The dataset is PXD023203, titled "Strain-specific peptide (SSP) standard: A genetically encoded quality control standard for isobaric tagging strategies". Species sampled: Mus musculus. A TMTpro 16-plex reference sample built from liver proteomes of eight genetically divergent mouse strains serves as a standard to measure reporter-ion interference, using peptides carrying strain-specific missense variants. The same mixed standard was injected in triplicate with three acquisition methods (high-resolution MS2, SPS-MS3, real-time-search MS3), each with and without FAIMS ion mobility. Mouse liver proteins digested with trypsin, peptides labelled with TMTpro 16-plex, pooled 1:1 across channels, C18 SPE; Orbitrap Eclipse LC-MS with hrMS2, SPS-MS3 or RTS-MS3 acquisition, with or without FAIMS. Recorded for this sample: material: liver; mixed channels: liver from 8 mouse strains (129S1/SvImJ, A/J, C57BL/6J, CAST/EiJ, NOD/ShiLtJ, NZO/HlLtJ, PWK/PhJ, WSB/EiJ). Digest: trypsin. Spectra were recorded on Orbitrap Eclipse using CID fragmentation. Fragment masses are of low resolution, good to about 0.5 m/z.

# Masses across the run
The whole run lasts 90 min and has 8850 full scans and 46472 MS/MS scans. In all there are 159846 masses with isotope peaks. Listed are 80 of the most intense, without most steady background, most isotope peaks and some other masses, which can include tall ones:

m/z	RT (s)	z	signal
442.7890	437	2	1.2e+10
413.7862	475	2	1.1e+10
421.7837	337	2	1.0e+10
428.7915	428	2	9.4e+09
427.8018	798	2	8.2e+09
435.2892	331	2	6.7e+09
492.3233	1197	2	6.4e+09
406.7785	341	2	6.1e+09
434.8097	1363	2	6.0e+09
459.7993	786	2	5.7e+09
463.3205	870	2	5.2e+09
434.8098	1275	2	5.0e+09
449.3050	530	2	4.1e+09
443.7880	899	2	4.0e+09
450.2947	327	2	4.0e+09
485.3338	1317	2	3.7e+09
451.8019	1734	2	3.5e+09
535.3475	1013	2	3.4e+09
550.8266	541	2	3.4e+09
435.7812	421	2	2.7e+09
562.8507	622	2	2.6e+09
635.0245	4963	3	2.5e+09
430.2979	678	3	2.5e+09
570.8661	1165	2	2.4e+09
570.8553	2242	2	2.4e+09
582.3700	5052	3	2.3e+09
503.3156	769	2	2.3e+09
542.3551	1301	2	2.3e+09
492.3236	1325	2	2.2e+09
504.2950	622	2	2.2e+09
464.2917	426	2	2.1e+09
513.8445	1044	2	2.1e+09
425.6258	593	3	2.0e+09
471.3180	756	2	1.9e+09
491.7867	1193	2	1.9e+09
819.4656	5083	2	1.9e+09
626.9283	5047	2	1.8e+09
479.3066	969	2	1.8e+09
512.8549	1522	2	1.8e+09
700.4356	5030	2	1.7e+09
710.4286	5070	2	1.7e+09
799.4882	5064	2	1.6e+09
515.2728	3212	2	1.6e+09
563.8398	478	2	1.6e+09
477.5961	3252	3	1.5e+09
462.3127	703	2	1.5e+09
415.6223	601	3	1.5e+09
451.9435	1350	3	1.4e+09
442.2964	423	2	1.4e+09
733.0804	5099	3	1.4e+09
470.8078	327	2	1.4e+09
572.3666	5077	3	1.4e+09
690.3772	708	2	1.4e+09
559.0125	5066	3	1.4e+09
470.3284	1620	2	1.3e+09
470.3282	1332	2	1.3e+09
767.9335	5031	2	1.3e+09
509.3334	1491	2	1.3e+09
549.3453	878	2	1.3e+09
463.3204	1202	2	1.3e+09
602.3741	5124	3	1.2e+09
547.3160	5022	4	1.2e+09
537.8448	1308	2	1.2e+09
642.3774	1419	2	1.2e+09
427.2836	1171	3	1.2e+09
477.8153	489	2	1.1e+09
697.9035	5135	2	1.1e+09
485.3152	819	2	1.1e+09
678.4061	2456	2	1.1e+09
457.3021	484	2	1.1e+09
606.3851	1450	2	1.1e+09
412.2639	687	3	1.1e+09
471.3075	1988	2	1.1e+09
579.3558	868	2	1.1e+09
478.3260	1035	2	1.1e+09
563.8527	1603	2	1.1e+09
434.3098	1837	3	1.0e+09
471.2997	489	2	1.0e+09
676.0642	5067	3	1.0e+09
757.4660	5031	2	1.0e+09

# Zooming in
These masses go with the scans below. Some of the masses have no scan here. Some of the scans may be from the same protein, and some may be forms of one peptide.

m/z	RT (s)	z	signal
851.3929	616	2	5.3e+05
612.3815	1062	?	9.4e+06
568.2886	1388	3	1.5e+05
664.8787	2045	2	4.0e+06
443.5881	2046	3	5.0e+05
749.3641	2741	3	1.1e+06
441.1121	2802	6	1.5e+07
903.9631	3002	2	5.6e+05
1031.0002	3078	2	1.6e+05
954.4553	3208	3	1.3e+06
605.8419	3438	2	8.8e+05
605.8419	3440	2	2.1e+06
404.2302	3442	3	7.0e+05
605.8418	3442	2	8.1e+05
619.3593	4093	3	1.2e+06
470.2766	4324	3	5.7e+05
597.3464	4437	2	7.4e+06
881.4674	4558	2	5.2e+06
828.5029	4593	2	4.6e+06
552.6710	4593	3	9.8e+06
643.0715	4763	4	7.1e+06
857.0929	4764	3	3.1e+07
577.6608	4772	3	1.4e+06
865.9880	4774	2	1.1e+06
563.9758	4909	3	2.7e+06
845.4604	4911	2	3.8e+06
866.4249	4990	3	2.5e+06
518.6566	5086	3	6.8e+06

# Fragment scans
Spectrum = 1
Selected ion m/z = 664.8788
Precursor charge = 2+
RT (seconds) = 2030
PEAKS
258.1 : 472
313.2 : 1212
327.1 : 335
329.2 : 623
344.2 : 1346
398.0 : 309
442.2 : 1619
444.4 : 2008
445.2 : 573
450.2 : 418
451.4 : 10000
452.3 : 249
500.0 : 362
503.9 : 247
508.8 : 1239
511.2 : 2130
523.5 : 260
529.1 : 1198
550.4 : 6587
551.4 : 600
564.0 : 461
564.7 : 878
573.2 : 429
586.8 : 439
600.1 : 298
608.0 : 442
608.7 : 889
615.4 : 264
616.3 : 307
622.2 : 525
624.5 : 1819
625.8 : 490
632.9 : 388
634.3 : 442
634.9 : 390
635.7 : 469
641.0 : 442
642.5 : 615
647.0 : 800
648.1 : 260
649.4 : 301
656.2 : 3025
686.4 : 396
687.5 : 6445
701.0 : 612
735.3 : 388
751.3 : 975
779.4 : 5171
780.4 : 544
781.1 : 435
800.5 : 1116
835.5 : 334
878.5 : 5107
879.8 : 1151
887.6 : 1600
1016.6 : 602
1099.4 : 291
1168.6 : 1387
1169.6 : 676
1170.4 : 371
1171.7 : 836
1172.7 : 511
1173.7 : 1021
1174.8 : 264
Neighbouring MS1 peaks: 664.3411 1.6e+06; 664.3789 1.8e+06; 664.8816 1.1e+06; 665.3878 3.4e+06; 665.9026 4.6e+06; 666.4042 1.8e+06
Leading candidate: [Acetyl]-AAQESLHVK[TMTpro], confident
Protein: L-serine dehydratase/L-threonine deaminase (Sds, Q8VBT2)
Interpreted peaks: 451.4 = y1 | 550.4 = y2 | 687.5 = y3 | 800.5 = y4 | 887.6 = y5 | 444.4 = y5++ | 1016.6 = y6 | 508.8 = y6++ | 608.7 = y8++ | 313.2 = b3 | 442.2 = b4 | 529.1 = b5 | 779.4 = b7 | 878.5 = b8 | 511.2 = b5-H2O | 656.2 = parent-H2O++ | 452.3 = y1 iso1 | 551.4 = y2 iso1 | 780.4 = b7 iso1

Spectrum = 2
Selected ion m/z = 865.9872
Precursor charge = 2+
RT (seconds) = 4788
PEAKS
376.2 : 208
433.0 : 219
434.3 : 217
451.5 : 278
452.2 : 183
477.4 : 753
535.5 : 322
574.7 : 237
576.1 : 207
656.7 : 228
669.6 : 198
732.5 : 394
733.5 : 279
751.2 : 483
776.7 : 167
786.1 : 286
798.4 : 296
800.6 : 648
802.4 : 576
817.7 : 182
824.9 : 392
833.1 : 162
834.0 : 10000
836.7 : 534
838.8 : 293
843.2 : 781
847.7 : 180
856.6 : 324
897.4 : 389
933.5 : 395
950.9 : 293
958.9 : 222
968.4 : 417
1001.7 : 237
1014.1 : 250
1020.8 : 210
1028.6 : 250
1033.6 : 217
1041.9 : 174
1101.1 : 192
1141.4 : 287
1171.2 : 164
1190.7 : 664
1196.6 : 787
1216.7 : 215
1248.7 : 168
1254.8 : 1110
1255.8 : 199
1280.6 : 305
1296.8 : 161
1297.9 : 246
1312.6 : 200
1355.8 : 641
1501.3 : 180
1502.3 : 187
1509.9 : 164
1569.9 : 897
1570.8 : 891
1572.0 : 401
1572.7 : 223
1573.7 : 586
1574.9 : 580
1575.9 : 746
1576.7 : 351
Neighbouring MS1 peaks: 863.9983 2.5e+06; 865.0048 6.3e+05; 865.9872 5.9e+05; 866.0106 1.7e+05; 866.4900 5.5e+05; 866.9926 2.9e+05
Leading candidate: [TMTpro]-ATPEMVSM[Oxidation]LK[TMTpro], confident
Protein: Glutaryl-CoA dehydrogenase, mitochondrial (Gcdh, Q60759)
Interpreted peaks: 451.5 = y1 | 798.4 = y4 | 897.4 = y5 | 1028.6 = y6 | 1254.8 = y8 | 1355.8 = y9 | 376.2 = b1 | 477.4 = b2 | 834.0 = b5 | 933.5 = b6 | 1280.6 = b9 | 434.3 = y1-NH3 | 1255.8 = y8 iso1

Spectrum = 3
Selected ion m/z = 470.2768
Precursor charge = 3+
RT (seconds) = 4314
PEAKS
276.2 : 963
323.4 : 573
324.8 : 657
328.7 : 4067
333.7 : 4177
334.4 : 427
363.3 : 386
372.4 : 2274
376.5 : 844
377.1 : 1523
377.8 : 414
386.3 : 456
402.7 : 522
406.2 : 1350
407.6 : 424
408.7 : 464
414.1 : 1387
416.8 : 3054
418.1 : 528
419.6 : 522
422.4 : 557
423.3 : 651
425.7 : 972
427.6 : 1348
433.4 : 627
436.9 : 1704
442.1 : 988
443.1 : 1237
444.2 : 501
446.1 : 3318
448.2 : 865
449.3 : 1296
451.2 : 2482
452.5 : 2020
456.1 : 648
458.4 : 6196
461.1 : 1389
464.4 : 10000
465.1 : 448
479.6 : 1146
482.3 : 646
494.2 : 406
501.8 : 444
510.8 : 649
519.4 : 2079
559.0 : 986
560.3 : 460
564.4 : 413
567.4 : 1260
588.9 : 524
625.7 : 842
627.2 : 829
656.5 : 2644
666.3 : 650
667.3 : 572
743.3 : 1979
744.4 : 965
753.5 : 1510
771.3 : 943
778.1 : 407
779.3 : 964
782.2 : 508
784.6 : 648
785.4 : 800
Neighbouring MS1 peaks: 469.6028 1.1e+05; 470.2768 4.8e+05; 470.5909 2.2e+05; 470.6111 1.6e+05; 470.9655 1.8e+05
Leading candidate: [TMTpro]-TLM[Oxidation]SPLGITR, confident
Protein: Alpha-1-antitrypsin 1-4 (Serpina1d, Q00897) (or a close relative)
Interpreted peaks: 276.2 = y2 | 446.1 = y4 | 656.5 = y6 | 328.7 = y6++ | 743.3 = y7 | 372.4 = y7++ | 406.2 = b1 | 519.4 = b2 | 666.3 = b3 | 333.7 = b3++ | 753.5 = b4 | 425.7 = b5++ | 567.4 = b8++ | 416.8 = b5-H2O++ | 464.4 = parent-H2O+++ | 744.4 = y7 iso1

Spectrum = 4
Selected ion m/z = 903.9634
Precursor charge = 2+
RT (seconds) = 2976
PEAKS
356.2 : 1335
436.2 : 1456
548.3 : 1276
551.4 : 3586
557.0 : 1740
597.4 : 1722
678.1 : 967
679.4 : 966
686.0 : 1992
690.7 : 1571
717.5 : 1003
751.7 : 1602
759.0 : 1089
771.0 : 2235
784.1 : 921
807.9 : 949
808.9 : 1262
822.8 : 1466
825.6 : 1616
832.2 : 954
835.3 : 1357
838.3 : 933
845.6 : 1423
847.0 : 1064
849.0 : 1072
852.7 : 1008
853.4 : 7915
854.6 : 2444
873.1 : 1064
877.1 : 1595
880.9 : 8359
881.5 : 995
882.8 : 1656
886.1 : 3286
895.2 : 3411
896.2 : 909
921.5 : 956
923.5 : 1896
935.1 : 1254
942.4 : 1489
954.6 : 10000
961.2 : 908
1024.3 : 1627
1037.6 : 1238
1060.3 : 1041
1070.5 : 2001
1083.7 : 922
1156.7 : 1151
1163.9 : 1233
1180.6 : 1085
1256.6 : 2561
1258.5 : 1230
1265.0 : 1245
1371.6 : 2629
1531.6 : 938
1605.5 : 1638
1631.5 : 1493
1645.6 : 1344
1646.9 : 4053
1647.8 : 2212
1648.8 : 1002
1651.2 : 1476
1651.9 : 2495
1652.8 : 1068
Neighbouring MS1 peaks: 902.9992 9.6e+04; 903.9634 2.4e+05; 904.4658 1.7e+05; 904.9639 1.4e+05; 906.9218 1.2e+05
Leading candidate: [TMTpro]-MDSSQPSGS[Formyl]FK[TMTpro], unlikely or [TMTpro]-MDSSQPS[Formyl]GSFK[TMTpro], unlikely
Protein: L-serine dehydratase/L-threonine deaminase (Sds, Q8VBT2), if the peptide is right
Interpreted peaks, taking the likeliest candidate: 954.6 = y6 | 1256.6 = y9 | 1371.6 = y10 | 436.2 = b1 | 551.4 = b2 | 853.4 = b5 | 835.3 = b5-H2O | 895.2 = parent-H2O++

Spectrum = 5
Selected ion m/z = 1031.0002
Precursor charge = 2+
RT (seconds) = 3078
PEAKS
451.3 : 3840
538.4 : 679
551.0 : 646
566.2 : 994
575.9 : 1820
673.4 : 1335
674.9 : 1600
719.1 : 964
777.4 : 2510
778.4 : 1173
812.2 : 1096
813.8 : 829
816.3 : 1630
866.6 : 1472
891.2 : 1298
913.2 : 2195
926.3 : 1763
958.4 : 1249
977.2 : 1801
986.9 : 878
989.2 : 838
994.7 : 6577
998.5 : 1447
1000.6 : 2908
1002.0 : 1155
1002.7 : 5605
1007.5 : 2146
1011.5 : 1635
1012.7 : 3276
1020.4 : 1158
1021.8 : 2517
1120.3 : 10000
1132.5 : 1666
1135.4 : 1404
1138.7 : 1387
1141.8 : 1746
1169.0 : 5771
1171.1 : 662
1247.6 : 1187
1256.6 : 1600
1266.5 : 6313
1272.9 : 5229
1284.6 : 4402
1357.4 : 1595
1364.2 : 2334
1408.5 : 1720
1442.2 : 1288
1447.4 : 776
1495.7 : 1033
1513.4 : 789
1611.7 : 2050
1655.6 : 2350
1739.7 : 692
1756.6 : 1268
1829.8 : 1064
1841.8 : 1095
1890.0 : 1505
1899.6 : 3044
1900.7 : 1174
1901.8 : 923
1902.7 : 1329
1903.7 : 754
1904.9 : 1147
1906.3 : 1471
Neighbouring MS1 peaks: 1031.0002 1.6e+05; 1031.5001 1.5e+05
Leading candidate: [TMTpro]-TC[Carbamidomethyl]SC[Carbamidomethyl]LDENYYK[TMTpro], confident
Protein: Homogentisate 1,2-dioxygenase (Hgd, O09173)
Interpreted peaks: 451.3 = y1 | 777.4 = y3 | 1020.4 = y5 | 1135.4 = y6 | 1408.5 = y8 | 1495.7 = y9 | 1655.6 = y10 | 566.2 = b2 | 926.3 = b5 | 1284.6 = b8 | 1447.4 = b9 | 1266.5 = b8-H2O | 538.4 = a2 | 1021.8 = parent-H2O++ | 778.4 = y3 iso1

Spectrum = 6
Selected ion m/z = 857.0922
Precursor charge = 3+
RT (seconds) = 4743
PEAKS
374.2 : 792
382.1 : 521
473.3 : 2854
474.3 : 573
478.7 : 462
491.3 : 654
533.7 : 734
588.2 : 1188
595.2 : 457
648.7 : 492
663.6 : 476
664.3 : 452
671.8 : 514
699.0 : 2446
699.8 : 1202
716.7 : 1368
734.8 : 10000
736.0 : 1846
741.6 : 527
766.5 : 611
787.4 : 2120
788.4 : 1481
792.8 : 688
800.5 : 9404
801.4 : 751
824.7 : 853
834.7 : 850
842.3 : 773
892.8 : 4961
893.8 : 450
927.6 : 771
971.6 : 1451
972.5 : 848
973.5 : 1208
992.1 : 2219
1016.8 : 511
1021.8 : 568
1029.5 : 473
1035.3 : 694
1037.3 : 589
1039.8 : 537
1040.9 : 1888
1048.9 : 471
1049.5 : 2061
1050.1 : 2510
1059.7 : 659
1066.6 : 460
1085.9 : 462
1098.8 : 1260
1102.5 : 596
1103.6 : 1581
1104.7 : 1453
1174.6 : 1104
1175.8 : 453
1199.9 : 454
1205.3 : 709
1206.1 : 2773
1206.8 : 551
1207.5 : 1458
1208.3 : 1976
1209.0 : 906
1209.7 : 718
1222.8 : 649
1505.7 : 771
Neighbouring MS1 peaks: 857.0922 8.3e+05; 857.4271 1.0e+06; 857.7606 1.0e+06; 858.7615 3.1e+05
Leading candidate: [TMTpro]-ADRDESSPYAAMLAAQDVAQR, confident
Protein: Small ribosomal subunit protein uS11 (Rps14, P62264)
Interpreted peaks: 374.2 = y3 | 473.3 = y4 | 588.2 = y5 | 787.4 = y7 | 971.6 = y9 | 1102.5 = y10 | 491.3 = b2 | 699.0 = b10++ | 734.8 = b11++ | 927.6 = b15++ | 1098.8 = b18++ | 474.3 = y4 iso1 | 972.5 = y9 iso1

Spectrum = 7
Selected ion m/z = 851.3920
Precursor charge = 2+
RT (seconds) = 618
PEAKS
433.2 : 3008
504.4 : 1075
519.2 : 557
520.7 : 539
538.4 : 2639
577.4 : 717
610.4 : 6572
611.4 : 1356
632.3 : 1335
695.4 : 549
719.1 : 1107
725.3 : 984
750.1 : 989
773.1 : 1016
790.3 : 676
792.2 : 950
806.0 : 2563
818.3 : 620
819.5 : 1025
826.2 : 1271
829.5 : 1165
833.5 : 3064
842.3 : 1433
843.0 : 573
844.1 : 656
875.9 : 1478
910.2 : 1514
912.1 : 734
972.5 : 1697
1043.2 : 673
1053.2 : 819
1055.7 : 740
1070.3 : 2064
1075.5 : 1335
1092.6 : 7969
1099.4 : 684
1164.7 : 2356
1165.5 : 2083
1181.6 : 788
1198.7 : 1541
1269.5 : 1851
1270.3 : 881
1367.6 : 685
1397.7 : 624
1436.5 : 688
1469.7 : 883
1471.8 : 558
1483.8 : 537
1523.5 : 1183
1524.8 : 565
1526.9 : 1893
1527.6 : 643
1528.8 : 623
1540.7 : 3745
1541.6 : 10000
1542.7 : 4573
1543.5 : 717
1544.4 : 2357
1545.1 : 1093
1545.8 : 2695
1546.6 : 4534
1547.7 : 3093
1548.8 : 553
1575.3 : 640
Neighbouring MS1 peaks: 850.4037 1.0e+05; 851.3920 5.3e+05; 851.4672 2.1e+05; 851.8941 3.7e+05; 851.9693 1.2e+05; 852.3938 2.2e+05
Leading candidate: [TMTpro]-QAQC[Carbamidomethyl]GQDFQC[Carbamidomethyl]R, confident
Protein: Complement component C8 alpha chain (C8a, Q8K182)
Interpreted peaks: 610.4 = y4 | 725.3 = y5 | 910.2 = y7 | 1070.3 = y8 | 1198.7 = y9 | 1269.5 = y10 | 433.2 = b1 | 504.4 = b2 | 632.3 = b3 | 792.2 = b4 | 1092.6 = b7 | 1367.6 = b9 | 1181.6 = y9-NH3 | 1075.5 = b7-NH3 | 842.3 = parent-H2O++ | 611.4 = y4 iso1

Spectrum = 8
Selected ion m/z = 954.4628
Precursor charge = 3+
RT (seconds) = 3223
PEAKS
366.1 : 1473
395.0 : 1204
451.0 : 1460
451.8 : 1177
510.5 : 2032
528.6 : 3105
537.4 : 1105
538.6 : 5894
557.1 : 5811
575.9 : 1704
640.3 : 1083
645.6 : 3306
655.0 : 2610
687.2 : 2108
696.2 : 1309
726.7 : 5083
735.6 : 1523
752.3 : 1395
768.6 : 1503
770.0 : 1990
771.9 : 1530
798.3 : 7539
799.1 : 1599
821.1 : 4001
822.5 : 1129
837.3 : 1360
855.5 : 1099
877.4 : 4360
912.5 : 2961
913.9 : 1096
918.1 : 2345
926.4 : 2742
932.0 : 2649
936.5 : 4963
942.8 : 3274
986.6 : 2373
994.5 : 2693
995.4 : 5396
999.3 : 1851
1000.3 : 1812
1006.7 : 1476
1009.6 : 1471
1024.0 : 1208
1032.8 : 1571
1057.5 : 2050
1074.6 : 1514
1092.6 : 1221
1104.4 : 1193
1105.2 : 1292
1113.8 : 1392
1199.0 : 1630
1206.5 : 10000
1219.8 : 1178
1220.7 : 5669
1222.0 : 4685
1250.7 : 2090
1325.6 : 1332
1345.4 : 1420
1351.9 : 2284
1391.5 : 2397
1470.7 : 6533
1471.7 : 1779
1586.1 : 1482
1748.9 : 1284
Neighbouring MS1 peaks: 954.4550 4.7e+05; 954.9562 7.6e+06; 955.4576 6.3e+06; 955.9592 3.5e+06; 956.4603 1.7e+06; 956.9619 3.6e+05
Leading candidate: [TMTpro]-SIDEQSQQSYDYGGSGGPYSK[TMTpro], confident
Protein: Protein YIPF5 (Yipf5, Q9EQQ2)
Interpreted peaks: 538.6 = y2 | 798.3 = y4 | 855.5 = y5 | 912.5 = y6 | 999.3 = y7 | 1113.8 = y9 | 1391.5 = y11 | 696.2 = y11++ | 821.1 = y13++ | 1057.5 = y17++ | 877.4 = b5 | 1092.6 = b7 | 1220.7 = b8 | 1470.7 = b10 | 1748.9 = b12 | 932.0 = b14++ | 1032.8 = b17++ | 1206.5 = b20++ | 1074.6 = b7-H2O | 726.7 = b10-H2O++ | 936.5 = a6 | 799.1 = y4 iso1 | 1471.7 = b10 iso1

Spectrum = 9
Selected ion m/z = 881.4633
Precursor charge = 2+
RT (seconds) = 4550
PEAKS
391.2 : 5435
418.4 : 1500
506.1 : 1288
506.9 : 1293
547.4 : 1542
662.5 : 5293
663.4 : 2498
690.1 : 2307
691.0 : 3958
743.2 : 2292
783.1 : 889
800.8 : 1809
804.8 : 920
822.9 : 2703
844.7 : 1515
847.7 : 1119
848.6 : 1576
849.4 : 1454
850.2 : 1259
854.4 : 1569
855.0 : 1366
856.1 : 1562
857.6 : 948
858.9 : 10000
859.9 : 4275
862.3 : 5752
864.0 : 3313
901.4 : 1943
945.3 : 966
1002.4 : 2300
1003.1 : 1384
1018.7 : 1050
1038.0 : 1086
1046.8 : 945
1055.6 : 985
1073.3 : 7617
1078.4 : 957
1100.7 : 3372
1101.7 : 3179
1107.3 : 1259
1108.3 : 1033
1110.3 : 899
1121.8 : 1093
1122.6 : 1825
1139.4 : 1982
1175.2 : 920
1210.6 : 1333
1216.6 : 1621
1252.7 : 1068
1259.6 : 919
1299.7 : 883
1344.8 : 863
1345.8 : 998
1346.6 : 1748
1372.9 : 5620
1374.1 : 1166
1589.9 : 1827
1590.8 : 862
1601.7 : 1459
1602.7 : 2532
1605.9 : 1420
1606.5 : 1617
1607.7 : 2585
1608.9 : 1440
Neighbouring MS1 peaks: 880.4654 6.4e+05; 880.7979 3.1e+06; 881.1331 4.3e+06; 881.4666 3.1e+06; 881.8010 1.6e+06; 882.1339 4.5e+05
Leading candidate: [TMTpro]-IEDVTPIPSDS[Formyl]TR, possible or [TMTpro]-IEDVTPIPSDST[Formyl]R, possible
Protein: Small ribosomal subunit protein uS11 (Rps14, P62264)
Interpreted peaks, taking the likeliest candidate: 391.2 = y3 | 506.1 = y4 | 690.1 = y6 | 1100.7 = y10 | 1344.8 = y12 | 418.4 = b1 | 547.4 = b2 | 662.5 = b3 | 862.3 = b5 | 663.4 = b3 iso1

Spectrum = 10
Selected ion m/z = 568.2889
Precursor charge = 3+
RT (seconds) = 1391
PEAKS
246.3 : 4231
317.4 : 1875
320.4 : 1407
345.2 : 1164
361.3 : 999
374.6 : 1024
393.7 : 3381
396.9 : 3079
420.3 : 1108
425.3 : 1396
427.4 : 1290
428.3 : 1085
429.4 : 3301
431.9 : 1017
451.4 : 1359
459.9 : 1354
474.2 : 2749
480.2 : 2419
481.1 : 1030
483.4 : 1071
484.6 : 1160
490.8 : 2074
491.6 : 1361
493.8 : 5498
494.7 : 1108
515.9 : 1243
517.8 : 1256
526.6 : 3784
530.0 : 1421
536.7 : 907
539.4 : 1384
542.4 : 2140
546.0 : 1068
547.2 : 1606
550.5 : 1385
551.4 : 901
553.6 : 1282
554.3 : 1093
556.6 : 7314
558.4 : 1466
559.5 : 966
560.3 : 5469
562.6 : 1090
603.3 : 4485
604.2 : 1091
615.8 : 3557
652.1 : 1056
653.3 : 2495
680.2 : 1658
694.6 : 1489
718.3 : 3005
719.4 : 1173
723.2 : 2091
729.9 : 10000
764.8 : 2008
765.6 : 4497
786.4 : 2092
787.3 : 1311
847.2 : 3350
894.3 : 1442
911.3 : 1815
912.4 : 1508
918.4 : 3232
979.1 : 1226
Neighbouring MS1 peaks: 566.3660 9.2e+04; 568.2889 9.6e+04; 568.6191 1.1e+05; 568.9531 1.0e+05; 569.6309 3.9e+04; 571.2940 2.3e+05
Leading candidate: [TMTpro]-SSAGNAGMATAYAAR, confident
Protein: L-serine dehydratase/L-threonine deaminase (Sds, Q8VBT2)
Interpreted peaks: 246.3 = y2 | 480.2 = y4 | 652.1 = y6 | 723.2 = y7 | 911.3 = y9 | 425.3 = b7++ | 490.8 = b8++ | 526.6 = b9++ | 764.8 = b14++ | 603.3 = b11-H2O++ | 481.1 = y4 iso1

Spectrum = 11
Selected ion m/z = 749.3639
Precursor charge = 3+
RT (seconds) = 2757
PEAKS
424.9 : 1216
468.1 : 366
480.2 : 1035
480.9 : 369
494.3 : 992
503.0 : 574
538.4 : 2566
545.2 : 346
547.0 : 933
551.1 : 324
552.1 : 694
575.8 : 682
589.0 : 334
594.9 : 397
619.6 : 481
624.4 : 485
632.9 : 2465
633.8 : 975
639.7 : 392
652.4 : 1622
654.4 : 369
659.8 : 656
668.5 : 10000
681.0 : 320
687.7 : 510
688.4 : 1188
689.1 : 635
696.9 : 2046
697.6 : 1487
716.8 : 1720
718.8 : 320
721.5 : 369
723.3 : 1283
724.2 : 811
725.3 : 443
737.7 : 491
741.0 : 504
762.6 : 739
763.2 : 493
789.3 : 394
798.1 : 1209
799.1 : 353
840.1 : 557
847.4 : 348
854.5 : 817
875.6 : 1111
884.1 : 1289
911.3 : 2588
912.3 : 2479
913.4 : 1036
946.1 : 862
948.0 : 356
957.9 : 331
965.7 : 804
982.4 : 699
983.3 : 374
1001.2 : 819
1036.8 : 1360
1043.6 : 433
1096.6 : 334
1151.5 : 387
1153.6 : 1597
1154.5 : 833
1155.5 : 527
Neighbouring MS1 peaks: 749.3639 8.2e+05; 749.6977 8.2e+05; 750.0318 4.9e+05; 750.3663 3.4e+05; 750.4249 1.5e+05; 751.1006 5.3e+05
Relative to scan 10, this peptide measures about 543.22 Da heavier. The peaks in common include scan 10's y4, y6, y7 and y9. Moved by the same mass, divided by the ion's charge: scan 10's b7++ to 696.9 (b11++ here), b8++ to 762.6 (b12++ here), b9++ to 798.1 (b13++ here), b14++ to 1036.8 (b18++ here).
Leading candidate: [TMTpro]-HFVC[Carbamidomethyl]SSAGNAGMATAYAAR, confident
Protein: L-serine dehydratase/L-threonine deaminase (Sds, Q8VBT2)
Interpreted peaks: 480.2 = y4 | 652.4 = y6 | 723.3 = y7 | 854.5 = y8 | 911.3 = y9 | 982.4 = y10 | 1096.6 = y11 | 1153.6 = y12 | 688.4 = b3 | 424.9 = b4++ | 632.9 = b9++ | 668.5 = b10++ | 696.9 = b11++ | 762.6 = b12++ | 798.1 = b13++ | 884.1 = b15++ | 965.7 = b16++ | 1001.2 = b17++ | 1036.8 = b18++ | 983.3 = y10 iso1 | 1154.5 = y12 iso1

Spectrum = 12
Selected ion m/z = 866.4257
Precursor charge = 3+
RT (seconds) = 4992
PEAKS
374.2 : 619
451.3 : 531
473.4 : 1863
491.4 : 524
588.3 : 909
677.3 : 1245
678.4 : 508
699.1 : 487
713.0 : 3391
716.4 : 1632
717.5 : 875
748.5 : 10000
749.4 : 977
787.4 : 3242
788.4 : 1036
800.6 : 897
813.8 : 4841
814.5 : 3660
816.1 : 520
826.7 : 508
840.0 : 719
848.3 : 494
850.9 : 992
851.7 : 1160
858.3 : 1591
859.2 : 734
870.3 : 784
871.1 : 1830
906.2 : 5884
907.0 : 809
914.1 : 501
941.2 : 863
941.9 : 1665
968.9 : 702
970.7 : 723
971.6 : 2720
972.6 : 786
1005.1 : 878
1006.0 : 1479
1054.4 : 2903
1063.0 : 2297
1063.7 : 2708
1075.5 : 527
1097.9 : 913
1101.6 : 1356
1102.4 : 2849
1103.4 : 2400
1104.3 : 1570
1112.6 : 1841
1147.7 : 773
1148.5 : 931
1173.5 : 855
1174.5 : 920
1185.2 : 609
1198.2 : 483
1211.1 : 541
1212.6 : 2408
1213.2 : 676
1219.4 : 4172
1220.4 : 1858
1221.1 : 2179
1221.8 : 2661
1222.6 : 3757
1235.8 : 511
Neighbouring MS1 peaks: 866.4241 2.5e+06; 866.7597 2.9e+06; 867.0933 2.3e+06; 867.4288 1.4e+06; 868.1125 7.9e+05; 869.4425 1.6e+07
Leading candidate: [TMTpro]-ADRDES[Formyl]SPYAAMLAAQDVAQR, possible or [TMTpro]-ADRDESS[Formyl]PYAAMLAAQDVAQR, possible
Protein: Small ribosomal subunit protein uS11 (Rps14, P62264)
Interpreted peaks, taking the likeliest candidate: 374.2 = y3 | 473.4 = y4 | 588.3 = y5 | 716.4 = y6 | 787.4 = y7 | 858.3 = y8 | 971.6 = y9 | 491.4 = b2 | 677.3 = b9++ | 713.0 = b10++ | 748.5 = b11++ | 813.8 = b12++ | 870.3 = b13++ | 906.2 = b14++ | 941.9 = b15++ | 1063.0 = b17++ | 1112.6 = b18++ | 1148.5 = b19++ | 1075.5 = b7-H2O | 1102.4 = y10 or y20-H2O++ | 1173.5 = y11 or b8-NH3 | 717.5 = y6 iso1 | 788.4 = y7 iso1 | 859.2 = y8 iso1 | 972.6 = y9 iso1

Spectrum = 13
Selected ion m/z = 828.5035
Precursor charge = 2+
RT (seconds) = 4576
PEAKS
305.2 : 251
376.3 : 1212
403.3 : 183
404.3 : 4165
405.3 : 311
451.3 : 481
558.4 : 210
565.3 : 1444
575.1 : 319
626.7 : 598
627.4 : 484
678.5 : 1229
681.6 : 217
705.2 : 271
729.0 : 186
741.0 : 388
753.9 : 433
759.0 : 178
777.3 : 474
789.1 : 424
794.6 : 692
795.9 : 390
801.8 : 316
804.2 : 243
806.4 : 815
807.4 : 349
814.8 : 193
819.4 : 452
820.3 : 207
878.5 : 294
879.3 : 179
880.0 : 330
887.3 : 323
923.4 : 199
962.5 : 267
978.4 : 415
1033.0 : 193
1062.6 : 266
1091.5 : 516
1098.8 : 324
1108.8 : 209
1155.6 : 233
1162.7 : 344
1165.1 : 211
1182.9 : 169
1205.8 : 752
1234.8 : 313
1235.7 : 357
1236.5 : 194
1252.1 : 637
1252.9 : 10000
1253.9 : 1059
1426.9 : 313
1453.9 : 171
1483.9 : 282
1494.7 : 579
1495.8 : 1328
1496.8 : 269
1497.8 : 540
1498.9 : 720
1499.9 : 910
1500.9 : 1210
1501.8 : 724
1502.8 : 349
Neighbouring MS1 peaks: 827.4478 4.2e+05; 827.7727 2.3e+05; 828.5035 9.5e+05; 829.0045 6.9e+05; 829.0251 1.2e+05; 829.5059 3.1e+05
Leading candidate: [TMTpro]-VPGGYTVINK[TMTpro], confident
Protein: Homogentisate 1,2-dioxygenase (Hgd, O09173)
Interpreted peaks: 451.3 = y1 | 565.3 = y2 | 678.5 = y3 | 878.5 = y5 | 1252.9 = y9 | 404.3 = b1 | 558.4 = b3 | 978.4 = b7 | 1091.5 = b8 | 1205.8 = b9 | 1234.8 = y9-H2O | 1235.7 = y9-NH3 | 376.3 = a1 | 405.3 = b1 iso1 | 879.3 = y5 iso1 | 1236.5 = y9-NH3 iso1 | 1253.9 = y9 iso1

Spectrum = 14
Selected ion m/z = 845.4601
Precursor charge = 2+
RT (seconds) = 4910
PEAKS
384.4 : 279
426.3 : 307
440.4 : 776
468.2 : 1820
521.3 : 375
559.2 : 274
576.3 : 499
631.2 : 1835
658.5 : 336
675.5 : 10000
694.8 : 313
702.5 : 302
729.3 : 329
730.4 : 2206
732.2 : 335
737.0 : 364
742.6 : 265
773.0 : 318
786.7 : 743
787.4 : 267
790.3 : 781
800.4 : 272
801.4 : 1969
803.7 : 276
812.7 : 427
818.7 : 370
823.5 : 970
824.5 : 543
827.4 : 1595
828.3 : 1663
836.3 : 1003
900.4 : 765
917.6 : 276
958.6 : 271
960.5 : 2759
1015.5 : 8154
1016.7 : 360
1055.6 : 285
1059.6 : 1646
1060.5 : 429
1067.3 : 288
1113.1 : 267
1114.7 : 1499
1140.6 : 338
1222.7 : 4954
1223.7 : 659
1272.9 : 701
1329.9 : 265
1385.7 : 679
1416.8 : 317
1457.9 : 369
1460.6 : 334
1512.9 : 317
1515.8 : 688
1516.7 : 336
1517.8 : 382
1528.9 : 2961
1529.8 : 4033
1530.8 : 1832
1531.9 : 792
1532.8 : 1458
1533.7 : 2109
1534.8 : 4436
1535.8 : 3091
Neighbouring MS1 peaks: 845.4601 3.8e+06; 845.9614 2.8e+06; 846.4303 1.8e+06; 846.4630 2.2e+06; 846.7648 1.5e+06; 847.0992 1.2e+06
Leading candidate: [TMTpro]-YYVGIDVGTGSVR, confident
Protein: FGGY carbohydrate kinase domain-containing protein (Fggy, A2AJL3)
Interpreted peaks: 576.3 = y6 | 675.5 = y7 | 790.3 = y8 | 960.5 = y10 | 1059.6 = y11 | 1222.7 = y12 | 468.2 = b1 | 631.2 = b2 | 730.4 = b3 | 787.4 = b4 | 900.4 = b5 | 1015.5 = b6 | 1114.7 = b7 | 1272.9 = b9 | 1329.9 = b10 | 1416.8 = b11 | 1515.8 = b12 | 559.2 = y6-NH3 | 440.4 = a1 | 702.5 = a3 | 836.3 = parent-H2O++ | 1060.5 = y11 iso1 | 1223.7 = y12 iso1 | 1516.7 = b12 iso1

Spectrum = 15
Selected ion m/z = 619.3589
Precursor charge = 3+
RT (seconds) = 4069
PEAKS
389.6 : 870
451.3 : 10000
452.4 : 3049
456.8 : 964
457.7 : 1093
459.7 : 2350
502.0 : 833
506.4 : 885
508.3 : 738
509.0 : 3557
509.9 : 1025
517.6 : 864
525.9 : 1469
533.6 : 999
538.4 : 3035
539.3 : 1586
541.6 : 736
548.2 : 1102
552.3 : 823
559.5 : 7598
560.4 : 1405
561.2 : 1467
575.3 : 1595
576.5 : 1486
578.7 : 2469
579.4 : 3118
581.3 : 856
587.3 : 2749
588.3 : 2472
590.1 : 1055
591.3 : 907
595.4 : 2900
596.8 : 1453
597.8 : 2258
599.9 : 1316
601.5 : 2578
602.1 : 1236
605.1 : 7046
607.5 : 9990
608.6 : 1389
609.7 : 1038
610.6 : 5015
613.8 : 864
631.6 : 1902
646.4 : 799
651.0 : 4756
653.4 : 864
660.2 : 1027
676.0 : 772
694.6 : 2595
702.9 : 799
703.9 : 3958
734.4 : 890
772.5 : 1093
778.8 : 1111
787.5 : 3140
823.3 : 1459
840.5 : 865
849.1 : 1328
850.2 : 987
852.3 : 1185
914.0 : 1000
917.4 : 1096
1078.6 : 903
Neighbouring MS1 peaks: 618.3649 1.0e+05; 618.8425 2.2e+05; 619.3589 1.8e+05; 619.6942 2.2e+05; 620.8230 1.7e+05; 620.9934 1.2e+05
Leading candidate: [TMTpro]-SPVSIEVTGSGSK[TMTpro], confident
Protein: Complement component C8 alpha chain (C8a, Q8K182)
Interpreted peaks: 451.3 = y1 | 538.4 = y2 | 595.4 = y3 | 840.5 = y6 | 917.4 = b6 | 509.0 = b7++ | 559.5 = b8++ | 631.6 = b10++ | 660.2 = b11++ | 651.0 = b11-H2O++ | 452.4 = y1 iso1

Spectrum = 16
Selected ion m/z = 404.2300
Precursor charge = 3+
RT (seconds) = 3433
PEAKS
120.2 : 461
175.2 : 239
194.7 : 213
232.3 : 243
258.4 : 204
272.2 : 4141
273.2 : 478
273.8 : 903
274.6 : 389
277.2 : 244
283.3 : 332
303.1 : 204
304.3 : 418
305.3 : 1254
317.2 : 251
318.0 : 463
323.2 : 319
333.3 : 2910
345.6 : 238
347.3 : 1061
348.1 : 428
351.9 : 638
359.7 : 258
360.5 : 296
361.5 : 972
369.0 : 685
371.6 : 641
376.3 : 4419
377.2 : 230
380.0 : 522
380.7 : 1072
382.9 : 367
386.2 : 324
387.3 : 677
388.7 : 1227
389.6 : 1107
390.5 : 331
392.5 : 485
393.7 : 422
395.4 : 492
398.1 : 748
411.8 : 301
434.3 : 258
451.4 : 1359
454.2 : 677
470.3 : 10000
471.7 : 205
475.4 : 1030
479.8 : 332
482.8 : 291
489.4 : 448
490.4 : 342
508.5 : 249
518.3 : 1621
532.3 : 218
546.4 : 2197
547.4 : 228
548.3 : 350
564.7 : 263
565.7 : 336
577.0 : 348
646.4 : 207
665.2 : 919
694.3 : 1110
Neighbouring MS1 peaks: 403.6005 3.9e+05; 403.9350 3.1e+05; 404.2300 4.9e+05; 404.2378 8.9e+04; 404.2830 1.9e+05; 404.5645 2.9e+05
Leading candidate: [TMTpro]-GIAFEDVR, confident
Protein: Medium-chain specific acyl-CoA dehydrogenase, mitochondrial (Acadm, P45952)
Interpreted peaks: 175.2 = y1 | 518.3 = y4 | 665.2 = y5 | 333.3 = y5++ | 475.4 = b2 | 546.4 = b3 | 347.3 = b4++ | 120.2 = imm F | 547.4 = b3 iso1

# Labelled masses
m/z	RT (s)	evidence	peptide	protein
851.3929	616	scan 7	[TMTpro]-QAQC[Carbamidomethyl]GQDFQC[Carbamidomethyl]R	C8a
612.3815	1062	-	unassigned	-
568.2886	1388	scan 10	[TMTpro]-SSAGNAGMATAYAAR	Sds
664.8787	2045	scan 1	[Acetyl]-AAQESLHVK[TMTpro]	Sds
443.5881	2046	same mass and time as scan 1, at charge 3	[Acetyl]-AAQESLHVK[TMTpro]	Sds
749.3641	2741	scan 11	[TMTpro]-HFVC[Carbamidomethyl]SSAGNAGMATAYAAR	Sds
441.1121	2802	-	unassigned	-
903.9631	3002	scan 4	[TMTpro]-MDSSQPSGS[Formyl]FK[TMTpro] (only a guess)	Sds, if the peptide is right
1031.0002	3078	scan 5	[TMTpro]-TC[Carbamidomethyl]SC[Carbamidomethyl]LDENYYK[TMTpro]	Hgd
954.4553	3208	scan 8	[TMTpro]-SIDEQSQQSYDYGGSGGPYSK[TMTpro]	Yipf5
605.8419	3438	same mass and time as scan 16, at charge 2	[TMTpro]-GIAFEDVR	Acadm
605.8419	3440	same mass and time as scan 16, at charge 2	[TMTpro]-GIAFEDVR	Acadm
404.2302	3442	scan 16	[TMTpro]-GIAFEDVR	Acadm
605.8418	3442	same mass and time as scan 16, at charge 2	[TMTpro]-GIAFEDVR	Acadm
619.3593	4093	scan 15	[TMTpro]-SPVSIEVTGSGSK[TMTpro]	C8a
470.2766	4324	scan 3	[TMTpro]-TLM[Oxidation]SPLGITR	Serpina1d (or a close relative)
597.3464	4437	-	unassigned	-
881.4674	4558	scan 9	[TMTpro]-IEDVTPIPSDS[Formyl]TR (site uncertain)	Rps14
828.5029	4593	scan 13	[TMTpro]-VPGGYTVINK[TMTpro]	Hgd
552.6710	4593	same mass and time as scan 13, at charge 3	[TMTpro]-VPGGYTVINK[TMTpro]	Hgd
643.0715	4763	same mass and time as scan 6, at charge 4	[TMTpro]-ADRDESSPYAAMLAAQDVAQR	Rps14
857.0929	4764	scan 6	[TMTpro]-ADRDESSPYAAMLAAQDVAQR	Rps14
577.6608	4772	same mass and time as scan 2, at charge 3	[TMTpro]-ATPEMVSM[Oxidation]LK[TMTpro]	Gcdh
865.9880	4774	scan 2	[TMTpro]-ATPEMVSM[Oxidation]LK[TMTpro]	Gcdh
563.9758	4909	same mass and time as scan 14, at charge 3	[TMTpro]-YYVGIDVGTGSVR	Fggy
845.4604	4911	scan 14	[TMTpro]-YYVGIDVGTGSVR	Fggy
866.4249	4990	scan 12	[TMTpro]-ADRDES[Formyl]SPYAAMLAAQDVAQR (site uncertain)	Rps14
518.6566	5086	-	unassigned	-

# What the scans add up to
- Scans 1, 10 and 11: 3 peptides of L-serine dehydratase/L-threonine deaminase (Sds, Q8VBT2). These scans cover residues 2-10 and 59-77 of its 327 residues. Scan 4 may belong here too.
- Scans 5 and 13: 2 peptides of Homogentisate 1,2-dioxygenase (Hgd, O09173). These scans cover residues 239-248 and 415-425 of its 445 residues.
- Scans 6, 9 and 12: 2 peptides of Small ribosomal subunit protein uS11 (Rps14, P62264). These scans cover residues 64-84 and 129-141 of its 151 residues.
- Scans 7 and 15: 2 peptides of Complement component C8 alpha chain (C8a, Q8K182). These scans cover residues 93-103 and 259-271 of its 587 residues.